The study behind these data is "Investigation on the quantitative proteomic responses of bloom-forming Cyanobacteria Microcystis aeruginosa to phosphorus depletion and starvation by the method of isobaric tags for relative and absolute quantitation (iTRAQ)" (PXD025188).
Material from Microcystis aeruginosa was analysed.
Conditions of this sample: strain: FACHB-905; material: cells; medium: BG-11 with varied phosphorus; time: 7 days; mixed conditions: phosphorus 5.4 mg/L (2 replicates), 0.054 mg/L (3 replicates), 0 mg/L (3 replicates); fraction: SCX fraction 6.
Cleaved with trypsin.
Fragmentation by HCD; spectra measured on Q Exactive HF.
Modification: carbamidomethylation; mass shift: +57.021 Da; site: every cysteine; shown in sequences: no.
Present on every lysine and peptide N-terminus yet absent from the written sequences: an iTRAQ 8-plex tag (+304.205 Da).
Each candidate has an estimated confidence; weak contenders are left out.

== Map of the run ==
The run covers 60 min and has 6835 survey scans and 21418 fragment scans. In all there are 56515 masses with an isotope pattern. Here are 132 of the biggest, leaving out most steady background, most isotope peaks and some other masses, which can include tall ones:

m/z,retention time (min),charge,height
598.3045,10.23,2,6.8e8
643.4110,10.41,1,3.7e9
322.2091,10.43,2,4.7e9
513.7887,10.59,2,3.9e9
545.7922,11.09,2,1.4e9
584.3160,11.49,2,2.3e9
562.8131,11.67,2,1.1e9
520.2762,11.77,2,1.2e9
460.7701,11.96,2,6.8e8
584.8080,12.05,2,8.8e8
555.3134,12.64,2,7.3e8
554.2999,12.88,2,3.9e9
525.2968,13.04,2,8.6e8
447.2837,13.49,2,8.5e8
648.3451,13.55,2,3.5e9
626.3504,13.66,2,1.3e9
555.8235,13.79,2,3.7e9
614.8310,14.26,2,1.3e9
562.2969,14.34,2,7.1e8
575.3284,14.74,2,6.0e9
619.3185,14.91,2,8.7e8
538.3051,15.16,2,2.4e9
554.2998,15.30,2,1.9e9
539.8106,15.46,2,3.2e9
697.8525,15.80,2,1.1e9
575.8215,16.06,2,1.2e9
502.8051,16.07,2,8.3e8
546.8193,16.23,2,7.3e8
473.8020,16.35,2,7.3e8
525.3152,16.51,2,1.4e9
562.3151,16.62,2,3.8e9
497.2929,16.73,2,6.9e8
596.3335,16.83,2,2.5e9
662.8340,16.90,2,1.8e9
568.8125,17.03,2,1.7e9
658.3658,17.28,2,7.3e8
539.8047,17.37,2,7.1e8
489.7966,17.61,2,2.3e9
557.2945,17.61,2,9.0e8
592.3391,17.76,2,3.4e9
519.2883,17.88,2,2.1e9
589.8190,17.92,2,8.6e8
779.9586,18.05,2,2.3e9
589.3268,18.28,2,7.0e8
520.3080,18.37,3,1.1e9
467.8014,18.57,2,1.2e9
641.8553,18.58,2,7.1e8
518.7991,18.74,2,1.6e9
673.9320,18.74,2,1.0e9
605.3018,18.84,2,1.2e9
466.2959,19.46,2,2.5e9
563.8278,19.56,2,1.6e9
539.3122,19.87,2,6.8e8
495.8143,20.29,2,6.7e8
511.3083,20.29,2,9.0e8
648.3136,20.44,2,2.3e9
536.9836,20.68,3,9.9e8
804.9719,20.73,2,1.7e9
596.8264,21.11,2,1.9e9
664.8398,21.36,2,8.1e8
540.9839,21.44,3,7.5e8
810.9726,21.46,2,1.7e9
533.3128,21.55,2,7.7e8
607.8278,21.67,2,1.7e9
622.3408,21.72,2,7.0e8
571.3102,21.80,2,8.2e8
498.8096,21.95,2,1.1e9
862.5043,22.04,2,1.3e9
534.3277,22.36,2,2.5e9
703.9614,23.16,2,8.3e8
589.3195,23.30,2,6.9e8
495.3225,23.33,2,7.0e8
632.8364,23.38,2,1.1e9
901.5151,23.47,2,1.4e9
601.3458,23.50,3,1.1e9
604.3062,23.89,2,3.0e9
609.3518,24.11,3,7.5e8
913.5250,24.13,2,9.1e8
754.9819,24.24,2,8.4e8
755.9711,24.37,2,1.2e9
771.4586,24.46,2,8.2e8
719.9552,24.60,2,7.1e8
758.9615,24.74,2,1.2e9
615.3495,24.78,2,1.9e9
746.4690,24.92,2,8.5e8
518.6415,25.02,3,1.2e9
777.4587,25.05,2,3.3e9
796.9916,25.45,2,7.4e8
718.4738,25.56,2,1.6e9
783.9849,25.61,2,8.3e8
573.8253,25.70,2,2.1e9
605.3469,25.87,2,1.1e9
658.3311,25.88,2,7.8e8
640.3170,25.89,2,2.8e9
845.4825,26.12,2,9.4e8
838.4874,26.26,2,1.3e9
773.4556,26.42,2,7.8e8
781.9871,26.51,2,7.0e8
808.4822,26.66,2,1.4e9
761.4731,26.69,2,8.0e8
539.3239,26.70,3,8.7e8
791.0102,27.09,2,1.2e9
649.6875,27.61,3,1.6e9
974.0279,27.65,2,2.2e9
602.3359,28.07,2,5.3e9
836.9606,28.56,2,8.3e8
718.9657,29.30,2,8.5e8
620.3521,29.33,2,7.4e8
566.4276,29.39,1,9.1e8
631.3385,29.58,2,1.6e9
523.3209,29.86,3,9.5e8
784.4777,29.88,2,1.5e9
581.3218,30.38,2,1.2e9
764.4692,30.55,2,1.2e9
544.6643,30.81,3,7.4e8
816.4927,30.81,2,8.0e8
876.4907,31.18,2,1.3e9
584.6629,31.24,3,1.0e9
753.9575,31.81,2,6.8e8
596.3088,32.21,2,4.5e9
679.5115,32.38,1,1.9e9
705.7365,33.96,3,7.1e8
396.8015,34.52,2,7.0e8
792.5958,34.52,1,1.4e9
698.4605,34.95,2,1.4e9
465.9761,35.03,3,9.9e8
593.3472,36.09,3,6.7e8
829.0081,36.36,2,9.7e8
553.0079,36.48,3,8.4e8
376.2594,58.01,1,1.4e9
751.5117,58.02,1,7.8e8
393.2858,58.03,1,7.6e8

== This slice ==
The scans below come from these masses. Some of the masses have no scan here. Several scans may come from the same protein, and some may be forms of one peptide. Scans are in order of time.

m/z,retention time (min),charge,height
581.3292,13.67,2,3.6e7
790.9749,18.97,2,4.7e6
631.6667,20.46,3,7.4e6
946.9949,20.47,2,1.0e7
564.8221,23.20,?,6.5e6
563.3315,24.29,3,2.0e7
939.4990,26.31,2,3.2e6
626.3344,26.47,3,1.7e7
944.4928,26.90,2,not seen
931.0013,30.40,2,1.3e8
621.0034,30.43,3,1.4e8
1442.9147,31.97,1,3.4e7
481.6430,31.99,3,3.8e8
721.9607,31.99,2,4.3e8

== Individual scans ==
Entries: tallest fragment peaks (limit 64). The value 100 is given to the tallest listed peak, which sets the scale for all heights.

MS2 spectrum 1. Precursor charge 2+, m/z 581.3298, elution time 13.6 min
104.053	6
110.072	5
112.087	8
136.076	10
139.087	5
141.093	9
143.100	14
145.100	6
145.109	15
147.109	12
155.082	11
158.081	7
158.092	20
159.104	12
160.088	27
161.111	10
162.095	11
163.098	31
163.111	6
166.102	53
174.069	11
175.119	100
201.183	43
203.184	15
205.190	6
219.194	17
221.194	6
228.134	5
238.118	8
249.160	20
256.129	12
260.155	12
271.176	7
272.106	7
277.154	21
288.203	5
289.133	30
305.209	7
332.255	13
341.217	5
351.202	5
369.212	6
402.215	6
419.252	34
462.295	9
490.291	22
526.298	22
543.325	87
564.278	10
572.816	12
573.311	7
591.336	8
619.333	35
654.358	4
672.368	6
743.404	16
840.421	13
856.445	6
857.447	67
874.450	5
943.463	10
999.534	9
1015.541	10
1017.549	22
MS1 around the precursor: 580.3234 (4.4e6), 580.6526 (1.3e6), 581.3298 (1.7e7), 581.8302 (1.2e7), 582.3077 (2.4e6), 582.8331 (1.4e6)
Top hit: NAEPGTIR (prob. 98%)
Matched peaks:
104.053	6	?
110.072	5	?
112.087	8	imm. R-NH3
136.076	10	?
139.087	5	?
141.093	9	?
143.100	14	?
145.100	6	?
145.109	15	?
147.109	12	?
155.082	11	PG internal
158.081	7	?
158.092	20	y1-NH3
159.104	12	?
160.088	27	?
161.111	10	?
162.095	11	?
163.098	31	?
163.111	6	?
166.102	53	?
174.069	11	?
175.119	100	y1
201.183	43	?
203.184	15	?
205.190	6	?
219.194	17	?
221.194	6	?
228.134	5	?
238.118	8	PGT-H2O internal
249.160	20	?
256.129	12	PGT internal
260.155	12	?
271.176	7	y2-NH3
272.106	7	?
277.154	21	?
288.203	5	y2
289.133	30	?
305.209	7	?
332.255	13	?
341.217	5	?
351.202	5	?
369.212	6	PGTI internal
402.215	6	?
419.252	34	b1
462.295	9	a2
490.291	22	b2
526.298	22	y5-NH3
543.325	87	y5
564.278	10	?
572.816	12	precursor-NH3²⁺
573.311	7	?
591.336	8	a3
619.333	35	b3
654.358	4	y6-H2O
672.368	6	y6
743.404	16	y7
840.421	13	?
856.445	6	b6-H2O
857.447	67	?
874.450	5	b6
943.463	10	?
999.534	9	?
1015.541	10	?
1017.549	22	?

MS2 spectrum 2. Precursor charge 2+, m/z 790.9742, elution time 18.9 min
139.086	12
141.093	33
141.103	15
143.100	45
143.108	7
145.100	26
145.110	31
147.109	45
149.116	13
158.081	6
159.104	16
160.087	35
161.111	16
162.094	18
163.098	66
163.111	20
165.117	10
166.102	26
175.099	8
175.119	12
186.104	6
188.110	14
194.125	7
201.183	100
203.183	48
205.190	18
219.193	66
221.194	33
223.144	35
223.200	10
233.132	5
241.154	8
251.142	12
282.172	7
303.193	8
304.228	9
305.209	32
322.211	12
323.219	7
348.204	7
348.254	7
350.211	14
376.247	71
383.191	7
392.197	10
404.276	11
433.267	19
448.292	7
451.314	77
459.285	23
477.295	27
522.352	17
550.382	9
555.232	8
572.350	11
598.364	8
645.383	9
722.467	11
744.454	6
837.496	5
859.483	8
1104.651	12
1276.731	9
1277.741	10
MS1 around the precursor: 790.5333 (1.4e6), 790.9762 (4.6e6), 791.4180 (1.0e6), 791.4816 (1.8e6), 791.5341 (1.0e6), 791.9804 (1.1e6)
Top hit: ATPAVN(+0.98)TVAK (prob. 99%)
Matched peaks:
139.086	12	?
141.093	33	?
141.103	15	?
143.100	45	?
143.108	7	?
145.100	26	?
145.110	31	?
147.109	45	?
149.116	13	?
158.081	6	?
159.104	16	?
160.087	35	?
161.111	16	?
162.094	18	?
163.098	66	?
163.111	20	?
165.117	10	?
166.102	26	?
175.099	8	?
175.119	12	?
186.104	6	?
188.110	14	?
194.125	7	?
201.183	100	?
203.183	48	?
205.190	18	?
219.193	66	?
221.194	33	?
223.144	35	?
223.200	10	?
233.132	5	?
241.154	8	?
251.142	12	?
282.172	7	?
303.193	8	?
304.228	9	?
305.209	32	whole tag
322.211	12	?
323.219	7	?
348.204	7	?
348.254	7	a1
350.211	14	?
376.247	71	b1
383.191	7	PAVN(+0.98) internal
392.197	10	?
404.276	11	?
433.267	19	?
448.292	7	?
451.314	77	y1
459.285	23	b2-H2O
477.295	27	b2
522.352	17	y2
550.382	9	?
555.232	8	?
572.350	11	?
598.364	8	?
645.383	9	b4
722.467	11	y4
744.454	6	b5
837.496	5	y5
859.483	8	b6
1104.651	12	y8
1276.731	9	?
1277.741	10	?

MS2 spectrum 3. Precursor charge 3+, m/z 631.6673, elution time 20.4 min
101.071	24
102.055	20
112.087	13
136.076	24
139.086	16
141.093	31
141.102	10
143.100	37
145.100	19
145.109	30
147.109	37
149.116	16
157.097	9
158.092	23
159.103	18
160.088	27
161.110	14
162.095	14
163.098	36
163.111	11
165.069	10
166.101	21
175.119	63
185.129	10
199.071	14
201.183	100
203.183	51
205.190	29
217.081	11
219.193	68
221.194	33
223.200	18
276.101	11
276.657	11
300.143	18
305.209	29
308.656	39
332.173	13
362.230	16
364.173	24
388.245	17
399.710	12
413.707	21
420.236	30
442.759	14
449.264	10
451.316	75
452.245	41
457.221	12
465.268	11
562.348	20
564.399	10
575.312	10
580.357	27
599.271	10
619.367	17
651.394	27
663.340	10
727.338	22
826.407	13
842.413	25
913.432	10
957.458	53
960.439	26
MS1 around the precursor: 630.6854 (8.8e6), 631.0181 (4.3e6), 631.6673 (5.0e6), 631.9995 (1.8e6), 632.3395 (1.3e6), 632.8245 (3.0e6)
Top hit: M(+15.99)M(+15.99)QVSSELAEK (prob. 99%)
Matched peaks:
101.071	24	imm. Q
102.055	20	imm. E
112.087	13	?
136.076	24	?
139.086	16	?
141.093	31	?
141.102	10	?
143.100	37	?
145.100	19	?
145.109	30	?
147.109	37	?
149.116	16	?
157.097	9	?
158.092	23	?
159.103	18	?
160.088	27	?
161.110	14	?
162.095	14	?
163.098	36	?
163.111	11	?
165.069	10	?
166.101	21	?
175.119	63	?
185.129	10	?
199.071	14	?
201.183	100	?
203.183	51	?
205.190	29	?
217.081	11	?
219.193	68	?
221.194	33	?
223.200	18	?
276.101	11	?
276.657	11	?
300.143	18	?
305.209	29	whole tag
308.656	39	?
332.173	13	?
362.230	16	?
364.173	24	?
388.245	17	?
399.710	12	?
413.707	21	?
420.236	30	?
442.759	14	?
449.264	10	?
451.316	75	y1
452.245	41	b1
457.221	12	?
465.268	11	?
562.348	20	y2-H2O
564.399	10	?
575.312	10	y8-NH3²⁺
580.357	27	y2
599.271	10	?
619.367	17	?
651.394	27	y3
663.340	10	b3-CH4SO
727.338	22	b3
826.407	13	b4
842.413	25	?
913.432	10	b5
957.458	53	?
960.439	26	?

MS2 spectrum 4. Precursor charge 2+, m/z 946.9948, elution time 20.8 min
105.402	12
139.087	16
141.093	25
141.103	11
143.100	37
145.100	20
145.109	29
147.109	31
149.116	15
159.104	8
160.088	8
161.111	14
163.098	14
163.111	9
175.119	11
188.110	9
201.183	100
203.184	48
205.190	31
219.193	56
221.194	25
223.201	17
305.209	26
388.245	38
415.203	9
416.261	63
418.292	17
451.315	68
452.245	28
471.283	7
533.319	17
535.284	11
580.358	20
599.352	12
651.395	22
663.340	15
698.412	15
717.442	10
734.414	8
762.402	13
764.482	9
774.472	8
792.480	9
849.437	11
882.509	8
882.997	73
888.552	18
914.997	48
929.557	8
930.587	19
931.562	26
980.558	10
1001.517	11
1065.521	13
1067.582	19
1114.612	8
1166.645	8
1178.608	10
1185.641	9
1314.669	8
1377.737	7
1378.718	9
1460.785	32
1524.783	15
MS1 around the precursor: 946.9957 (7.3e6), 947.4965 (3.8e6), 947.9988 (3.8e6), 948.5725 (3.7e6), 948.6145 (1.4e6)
Same neutral mass as scan 3, in a different charge state and at about the same time. Recurring here: scan 3's b1, y1, y2 and y3.
Top hit: M(+15.99)M(+15.99)QVSSELAEK (prob. 90%)
Matched peaks:
105.402	12	?
139.087	16	?
141.093	25	?
141.103	11	?
143.100	37	?
145.100	20	?
145.109	29	?
147.109	31	?
149.116	15	?
159.104	8	?
160.088	8	?
161.111	14	?
163.098	14	?
163.111	9	?
175.119	11	?
188.110	9	?
201.183	100	?
203.184	48	?
205.190	31	?
219.193	56	?
221.194	25	?
223.201	17	?
305.209	26	whole tag
388.245	38	?
415.203	9	?
416.261	63	?
418.292	17	?
451.315	68	y1
452.245	28	b1
471.283	7	?
533.319	17	?
535.284	11	b2-CH4SO
580.358	20	y2
599.352	12	?
651.395	22	y3
663.340	15	b3-CH4SO
698.412	15	?
717.442	10	?
734.414	8	?
762.402	13	?
764.482	9	y4
774.472	8	?
792.480	9	?
849.437	11	b5-CH4SO
882.509	8	?
882.997	73	?
888.552	18	?
914.997	48	precursor-CH4SO²⁺
929.557	8	?
930.587	19	?
931.562	26	?
980.558	10	y6
1001.517	11	?
1065.521	13	?
1067.582	19	y7
1114.612	8	?
1166.645	8	y8
1178.608	10	?
1185.641	9	?
1314.669	8	?
1377.737	7	y10-CH4SO
1378.718	9	?
1460.785	32	?
1524.783	15	?

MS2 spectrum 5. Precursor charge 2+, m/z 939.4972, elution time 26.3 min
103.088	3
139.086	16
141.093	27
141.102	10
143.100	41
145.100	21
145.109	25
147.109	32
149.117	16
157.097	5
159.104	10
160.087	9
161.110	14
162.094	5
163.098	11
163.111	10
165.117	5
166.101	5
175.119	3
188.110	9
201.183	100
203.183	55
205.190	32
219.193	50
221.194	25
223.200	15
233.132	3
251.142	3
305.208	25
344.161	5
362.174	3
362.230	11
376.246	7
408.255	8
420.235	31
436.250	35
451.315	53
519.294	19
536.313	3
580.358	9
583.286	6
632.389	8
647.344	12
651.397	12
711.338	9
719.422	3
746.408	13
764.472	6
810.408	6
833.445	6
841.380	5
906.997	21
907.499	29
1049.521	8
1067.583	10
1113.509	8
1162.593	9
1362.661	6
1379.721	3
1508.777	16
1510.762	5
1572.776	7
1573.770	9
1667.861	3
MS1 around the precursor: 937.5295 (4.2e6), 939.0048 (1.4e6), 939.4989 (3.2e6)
Top hit: MM(+15.99)QVSSELAEK with an M+1 precursor (prob. 98%)
Matched peaks:
103.088	3	?
139.086	16	?
141.093	27	?
141.102	10	?
143.100	41	?
145.100	21	?
145.109	25	?
147.109	32	?
149.117	16	?
157.097	5	?
159.104	10	?
160.087	9	?
161.110	14	?
162.094	5	?
163.098	11	?
163.111	10	?
165.117	5	?
166.101	5	?
175.119	3	?
188.110	9	?
201.183	100	?
203.183	55	?
205.190	32	?
219.193	50	?
221.194	25	?
223.200	15	?
233.132	3	?
251.142	3	?
305.208	25	whole tag
344.161	5	?
362.174	3	?
362.230	11	?
376.246	7	?
408.255	8	a1
420.235	31	?
436.250	35	b1
451.315	53	y1
519.294	19	?
536.313	3	?
580.358	9	y2
583.286	6	b2
632.389	8	?
647.344	12	b3-CH4SO
651.397	12	y3
711.338	9	b3
719.422	3	?
746.408	13	b4-CH4SO
764.472	6	y4
810.408	6	b4
833.445	6	b5-CH4SO
841.380	5	?
906.997	21	precursor-CH4SO²⁺
907.499	29	precursor-CH4SO²⁺ 13C
1049.521	8	b7-CH4SO
1067.583	10	y7
1113.509	8	b7
1162.593	9	b8-CH4SO
1362.661	6	?
1379.721	3	?
1508.777	16	?
1510.762	5	?
1572.776	7	?
1573.770	9	?
1667.861	3	?

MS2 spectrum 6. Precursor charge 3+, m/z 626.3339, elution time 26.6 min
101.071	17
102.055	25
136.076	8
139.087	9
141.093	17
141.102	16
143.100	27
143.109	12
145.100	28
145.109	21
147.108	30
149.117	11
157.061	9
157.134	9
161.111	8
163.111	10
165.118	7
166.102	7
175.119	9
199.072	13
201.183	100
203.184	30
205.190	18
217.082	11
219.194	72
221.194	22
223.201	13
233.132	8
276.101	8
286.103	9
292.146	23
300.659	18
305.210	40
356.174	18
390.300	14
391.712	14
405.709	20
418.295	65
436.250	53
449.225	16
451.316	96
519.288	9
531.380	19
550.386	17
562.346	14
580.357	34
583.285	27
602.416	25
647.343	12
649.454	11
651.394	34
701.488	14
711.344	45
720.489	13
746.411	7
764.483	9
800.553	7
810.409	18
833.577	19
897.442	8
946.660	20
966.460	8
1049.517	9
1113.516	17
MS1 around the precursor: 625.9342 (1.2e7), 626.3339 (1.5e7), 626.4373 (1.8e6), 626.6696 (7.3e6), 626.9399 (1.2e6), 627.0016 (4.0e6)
Compared with scan 4, this peptide measures about 16.00 Da lighter. The peaks in common include scan 4's y1, y2, y3 and y4. Moved by the same mass: scan 4's b1 to 436.250.
Top hit: MM(+15.99)QVSSELAEK (prob. 98%)
Matched peaks:
101.071	17	imm. Q
102.055	25	imm. E
136.076	8	?
139.087	9	?
141.093	17	?
141.102	16	?
143.100	27	?
143.109	12	?
145.100	28	?
145.109	21	?
147.108	30	?
149.117	11	?
157.061	9	?
157.134	9	?
161.111	8	?
163.111	10	?
165.118	7	?
166.102	7	?
175.119	9	?
199.072	13	?
201.183	100	?
203.184	30	?
205.190	18	?
217.082	11	?
219.194	72	?
221.194	22	?
223.201	13	?
233.132	8	?
276.101	8	?
286.103	9	?
292.146	23	?
300.659	18	?
305.210	40	whole tag
356.174	18	?
390.300	14	?
391.712	14	?
405.709	20	?
418.295	65	?
436.250	53	b1
449.225	16	?
451.316	96	y1
519.288	9	b2-CH4SO
531.380	19	?
550.386	17	?
562.346	14	y2-H2O
580.357	34	y2
583.285	27	b2
602.416	25	?
647.343	12	b3-CH4SO
649.454	11	?
651.394	34	y3
701.488	14	?
711.344	45	b3
720.489	13	?
746.411	7	b4-CH4SO
764.483	9	y4
800.553	7	?
810.409	18	b4
833.577	19	?
897.442	8	b5
946.660	20	?
966.460	8	b6-H2O
1049.517	9	b7-CH4SO
1113.516	17	b7

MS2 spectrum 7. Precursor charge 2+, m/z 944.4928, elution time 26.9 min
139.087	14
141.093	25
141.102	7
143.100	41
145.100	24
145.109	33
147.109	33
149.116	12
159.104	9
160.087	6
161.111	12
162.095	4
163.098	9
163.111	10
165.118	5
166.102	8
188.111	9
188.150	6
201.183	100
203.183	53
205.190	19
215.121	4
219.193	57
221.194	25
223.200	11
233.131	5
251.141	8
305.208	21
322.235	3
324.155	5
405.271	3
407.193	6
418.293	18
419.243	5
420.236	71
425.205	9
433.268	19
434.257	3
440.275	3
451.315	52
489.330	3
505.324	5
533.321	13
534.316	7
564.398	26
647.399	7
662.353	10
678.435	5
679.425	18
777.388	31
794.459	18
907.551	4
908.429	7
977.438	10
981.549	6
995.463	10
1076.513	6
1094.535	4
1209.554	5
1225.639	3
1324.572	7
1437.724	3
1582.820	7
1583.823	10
Top hit: DVEEMSVN(+0.98)DIK (prob. 99%)
Matched peaks:
139.087	14	?
141.093	25	?
141.102	7	?
143.100	41	?
145.100	24	?
145.109	33	?
147.109	33	?
149.116	12	?
159.104	9	?
160.087	6	?
161.111	12	?
162.095	4	?
163.098	9	?
163.111	10	?
165.118	5	?
166.102	8	?
188.111	9	?
188.150	6	?
201.183	100	?
203.183	53	?
205.190	19	?
215.121	4	?
219.193	57	?
221.194	25	?
223.200	11	?
233.131	5	?
251.141	8	?
305.208	21	?
322.235	3	?
324.155	5	?
405.271	3	?
407.193	6	?
418.293	18	?
419.243	5	?
420.236	71	b1
425.205	9	?
433.268	19	?
434.257	3	?
440.275	3	?
451.315	52	y1
489.330	3	?
505.324	5	?
533.321	13	?
534.316	7	?
564.398	26	y2
647.399	7	?
662.353	10	?
678.435	5	?
679.425	18	y3
777.388	31	b4
794.459	18	y4
907.551	4	?
908.429	7	b5
977.438	10	b6-H2O
981.549	6	?
995.463	10	b6
1076.513	6	b7-H2O
1094.535	4	b7
1209.554	5	b8
1225.639	3	?
1324.572	7	b9
1437.724	3	?
1582.820	7	?
1583.823	10	?

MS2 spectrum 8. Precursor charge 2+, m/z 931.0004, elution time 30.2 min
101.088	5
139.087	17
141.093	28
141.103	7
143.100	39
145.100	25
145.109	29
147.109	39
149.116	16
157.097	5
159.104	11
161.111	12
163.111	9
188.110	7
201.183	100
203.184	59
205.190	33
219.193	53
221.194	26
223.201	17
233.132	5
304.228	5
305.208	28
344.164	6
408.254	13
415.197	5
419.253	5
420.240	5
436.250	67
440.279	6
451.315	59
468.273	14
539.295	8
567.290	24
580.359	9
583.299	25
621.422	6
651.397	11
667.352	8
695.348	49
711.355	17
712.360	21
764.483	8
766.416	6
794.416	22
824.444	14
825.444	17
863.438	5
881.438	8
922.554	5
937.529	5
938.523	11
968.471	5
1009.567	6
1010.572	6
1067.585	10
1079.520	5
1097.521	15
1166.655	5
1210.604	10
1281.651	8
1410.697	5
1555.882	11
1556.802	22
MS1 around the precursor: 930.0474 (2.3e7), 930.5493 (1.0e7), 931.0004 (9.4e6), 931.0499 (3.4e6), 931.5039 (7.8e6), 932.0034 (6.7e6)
Compared with scan 6, the neutral mass is about 15.99 Da lighter. The peaks in common include that scan's b1, y1, y2, y3 and y4. Shifted by that mass: that scan's b2 to 567.290, b3 to 695.348, b4 to 794.416, b5 to 881.438, b7 to 1097.521.
Top hit: MMQVSSELAEK (prob. 99%)
Matched peaks:
101.088	5	?
139.087	17	?
141.093	28	?
141.103	7	?
143.100	39	?
145.100	25	?
145.109	29	?
147.109	39	?
149.116	16	?
157.097	5	?
159.104	11	?
161.111	12	?
163.111	9	?
188.110	7	?
201.183	100	?
203.184	59	?
205.190	33	?
219.193	53	?
221.194	26	?
223.201	17	?
233.132	5	?
304.228	5	?
305.208	28	whole tag
344.164	6	?
408.254	13	a1
415.197	5	?
419.253	5	?
420.240	5	?
436.250	67	b1
440.279	6	?
451.315	59	y1
468.273	14	?
539.295	8	a2
567.290	24	b2
580.359	9	y2
583.299	25	?
621.422	6	?
651.397	11	y3
667.352	8	a3
695.348	49	b3
711.355	17	?
712.360	21	?
764.483	8	y4
766.416	6	a4
794.416	22	b4
824.444	14	?
825.444	17	?
863.438	5	b5-H2O
881.438	8	b5
922.554	5	?
937.529	5	?
938.523	11	?
968.471	5	b6
1009.567	6	?
1010.572	6	?
1067.585	10	y7
1079.520	5	b7-H2O
1097.521	15	b7
1166.655	5	y8
1210.604	10	b8
1281.651	8	b9
1410.697	5	b10
1555.882	11	?
1556.802	22	?

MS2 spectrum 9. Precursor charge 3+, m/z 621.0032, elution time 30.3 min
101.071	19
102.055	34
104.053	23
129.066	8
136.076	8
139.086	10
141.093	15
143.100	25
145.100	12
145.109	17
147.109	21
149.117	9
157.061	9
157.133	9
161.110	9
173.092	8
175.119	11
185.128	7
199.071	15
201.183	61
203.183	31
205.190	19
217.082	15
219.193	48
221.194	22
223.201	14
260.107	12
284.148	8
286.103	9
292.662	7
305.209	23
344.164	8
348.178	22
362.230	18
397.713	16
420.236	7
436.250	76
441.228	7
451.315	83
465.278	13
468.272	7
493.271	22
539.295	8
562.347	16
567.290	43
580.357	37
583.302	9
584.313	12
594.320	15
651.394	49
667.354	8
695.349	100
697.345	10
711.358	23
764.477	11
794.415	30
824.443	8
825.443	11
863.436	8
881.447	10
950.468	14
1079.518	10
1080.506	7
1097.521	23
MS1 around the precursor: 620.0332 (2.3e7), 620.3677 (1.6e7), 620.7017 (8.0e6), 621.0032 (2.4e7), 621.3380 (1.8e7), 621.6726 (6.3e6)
The same neutral mass as scan 8, in a different charge state and at about the same time. Recurring here: that scan's b3, b4, b5, b7, y1, y2, y3 and y4.
Top hit: MMQVSSELAEK (prob. 99%)
Matched peaks:
101.071	19	imm. Q
102.055	34	imm. E
104.053	23	imm. M
129.066	8	?
136.076	8	?
139.086	10	?
141.093	15	?
143.100	25	?
145.100	12	?
145.109	17	?
147.109	21	?
149.117	9	?
157.061	9	?
157.133	9	LA-CO internal
161.110	9	?
173.092	8	?
175.119	11	?
185.128	7	LA internal
199.071	15	SE-H2O internal
201.183	61	?
203.183	31	?
205.190	19	?
217.082	15	SE internal
219.193	48	?
221.194	22	?
223.201	14	?
260.107	12	MQ internal
284.148	8	?
286.103	9	?
292.662	7	?
305.209	23	whole tag
344.164	8	?
348.178	22	?
362.230	18	?
397.713	16	?
420.236	7	?
436.250	76	b1
441.228	7	?
451.315	83	y1
465.278	13	?
468.272	7	?
493.271	22	?
539.295	8	a2
562.347	16	y2-H2O
567.290	43	b2
580.357	37	y2
583.302	9	?
584.313	12	?
594.320	15	?
651.394	49	y3
667.354	8	a3
695.349	100	b3
697.345	10	?
711.358	23	?
764.477	11	y4
794.415	30	b4
824.443	8	?
825.443	11	?
863.436	8	b5-H2O
881.447	10	b5
950.468	14	b6-H2O
1079.518	10	b7-H2O
1080.506	7	?
1097.521	23	b7

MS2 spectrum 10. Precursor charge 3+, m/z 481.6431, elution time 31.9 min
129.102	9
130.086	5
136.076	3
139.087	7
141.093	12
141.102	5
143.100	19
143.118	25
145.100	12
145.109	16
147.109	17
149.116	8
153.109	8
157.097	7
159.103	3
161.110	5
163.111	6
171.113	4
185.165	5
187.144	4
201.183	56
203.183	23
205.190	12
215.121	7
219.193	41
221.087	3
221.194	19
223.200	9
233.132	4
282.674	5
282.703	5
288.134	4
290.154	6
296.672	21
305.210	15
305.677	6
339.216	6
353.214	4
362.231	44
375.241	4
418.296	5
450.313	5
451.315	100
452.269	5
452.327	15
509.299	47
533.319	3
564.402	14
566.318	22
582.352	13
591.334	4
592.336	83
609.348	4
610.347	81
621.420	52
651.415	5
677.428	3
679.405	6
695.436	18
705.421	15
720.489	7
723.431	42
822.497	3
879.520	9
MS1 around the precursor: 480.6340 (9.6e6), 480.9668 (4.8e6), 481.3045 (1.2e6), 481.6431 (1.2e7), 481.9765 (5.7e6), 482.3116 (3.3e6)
Top hit: GFTLVGLK (prob. 99%)
Matched peaks:
129.102	9	VG-CO internal
130.086	5	?
136.076	3	?
139.087	7	?
141.093	12	?
141.102	5	?
143.100	19	?
143.118	25	GL-CO internal
145.100	12	?
145.109	16	?
147.109	17	?
149.116	8	?
153.109	8	?
157.097	7	VG internal
159.103	3	?
161.110	5	?
163.111	6	?
171.113	4	GL internal
185.165	5	?
187.144	4	?
201.183	56	?
203.183	23	?
205.190	12	?
215.121	7	?
219.193	41	?
221.087	3	?
221.194	19	?
223.200	9	?
233.132	4	?
282.674	5	?
282.703	5	y2²⁺
288.134	4	?
290.154	6	?
296.672	21	?
305.210	15	whole tag
305.677	6	?
339.216	6	?
353.214	4	?
362.231	44	b1
375.241	4	?
418.296	5	?
450.313	5	?
451.315	100	y1
452.269	5	?
452.327	15	?
509.299	47	b2
533.319	3	?
564.402	14	y2
566.318	22	?
582.352	13	a3
591.334	4	?
592.336	83	b3-H2O
609.348	4	?
610.347	81	b3
621.420	52	y3
651.415	5	?
677.428	3	?
679.405	6	?
695.436	18	a4
705.421	15	b4-H2O
720.489	7	y4
723.431	42	b4
822.497	3	b5
879.520	9	b6

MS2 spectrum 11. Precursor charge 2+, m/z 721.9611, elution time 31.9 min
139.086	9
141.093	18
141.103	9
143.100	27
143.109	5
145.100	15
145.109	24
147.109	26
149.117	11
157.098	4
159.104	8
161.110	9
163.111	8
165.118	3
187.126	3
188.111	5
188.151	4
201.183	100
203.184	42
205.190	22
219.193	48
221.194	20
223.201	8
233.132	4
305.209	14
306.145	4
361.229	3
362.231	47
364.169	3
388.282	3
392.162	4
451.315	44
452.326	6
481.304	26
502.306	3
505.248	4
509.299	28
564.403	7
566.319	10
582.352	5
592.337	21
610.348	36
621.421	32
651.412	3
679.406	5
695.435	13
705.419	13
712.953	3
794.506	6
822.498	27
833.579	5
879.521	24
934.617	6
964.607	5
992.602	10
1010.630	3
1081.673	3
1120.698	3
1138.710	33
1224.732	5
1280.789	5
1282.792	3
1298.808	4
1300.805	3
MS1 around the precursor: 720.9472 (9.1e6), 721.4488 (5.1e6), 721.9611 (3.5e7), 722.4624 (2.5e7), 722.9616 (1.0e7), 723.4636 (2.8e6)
Same neutral mass as scan 10, at another charge and at about the same time. Recurring here: scan 10's b1, b2, b3, b5, b6, y1, y2 and y3.
Top hit: GFTLVGLK (prob. 99%)
Matched peaks:
139.086	9	?
141.093	18	?
141.103	9	?
143.100	27	?
143.109	5	?
145.100	15	?
145.109	24	?
147.109	26	?
149.117	11	?
157.098	4	?
159.104	8	?
161.110	9	?
163.111	8	?
165.118	3	?
187.126	3	?
188.111	5	?
188.151	4	?
201.183	100	?
203.184	42	?
205.190	22	?
219.193	48	?
221.194	20	?
223.201	8	?
233.132	4	?
305.209	14	whole tag
306.145	4	?
361.229	3	?
362.231	47	b1
364.169	3	?
388.282	3	?
392.162	4	?
451.315	44	y1
452.326	6	?
481.304	26	a2
502.306	3	?
505.248	4	?
509.299	28	b2
564.403	7	y2
566.319	10	?
582.352	5	a3
592.337	21	b3-H2O
610.348	36	b3
621.421	32	y3
651.412	3	?
679.406	5	?
695.435	13	?
705.419	13	b4-H2O
712.953	3	precursor-H2O²⁺
794.506	6	a5
822.498	27	b5
833.579	5	y5
879.521	24	b6
934.617	6	y6
964.607	5	a7
992.602	10	b7
1010.630	3	?
1081.673	3	?
1120.698	3	?
1138.710	33	?
1224.732	5	?
1280.789	5	?
1282.792	3	?
1298.808	4	?
1300.805	3	?

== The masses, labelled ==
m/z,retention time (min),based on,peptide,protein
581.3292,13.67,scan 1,NAEPGTIR,ndk
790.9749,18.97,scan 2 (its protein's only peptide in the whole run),ATPAVN(+0.98)TVAK,Carbonic anhydrase (B0JNQ0) (rests on one peptide)
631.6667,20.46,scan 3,M(+15.99)M(+15.99)QVSSELAEK,ndk
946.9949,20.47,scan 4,M(+15.99)M(+15.99)QVSSELAEK,ndk
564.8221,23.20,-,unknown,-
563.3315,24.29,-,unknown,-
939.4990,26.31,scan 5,MM(+15.99)QVSSELAEK with an M+1 precursor,ndk
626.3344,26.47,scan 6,MM(+15.99)QVSSELAEK,ndk
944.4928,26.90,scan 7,DVEEMSVN(+0.98)DIK,secA
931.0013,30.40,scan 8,MMQVSSELAEK,ndk
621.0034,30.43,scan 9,MMQVSSELAEK,ndk
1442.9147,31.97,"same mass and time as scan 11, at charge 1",GFTLVGLK,ndk
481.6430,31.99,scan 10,GFTLVGLK,ndk
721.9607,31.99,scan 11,GFTLVGLK,ndk

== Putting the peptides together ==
- Scans 1, 3, 4, 5, 6, 8, 9, 10 and 11: 3 peptides of Nucleoside diphosphate kinase (ndk, B0JHT4). These scans cover residues 29-47 and 95-102 of its 149 residues.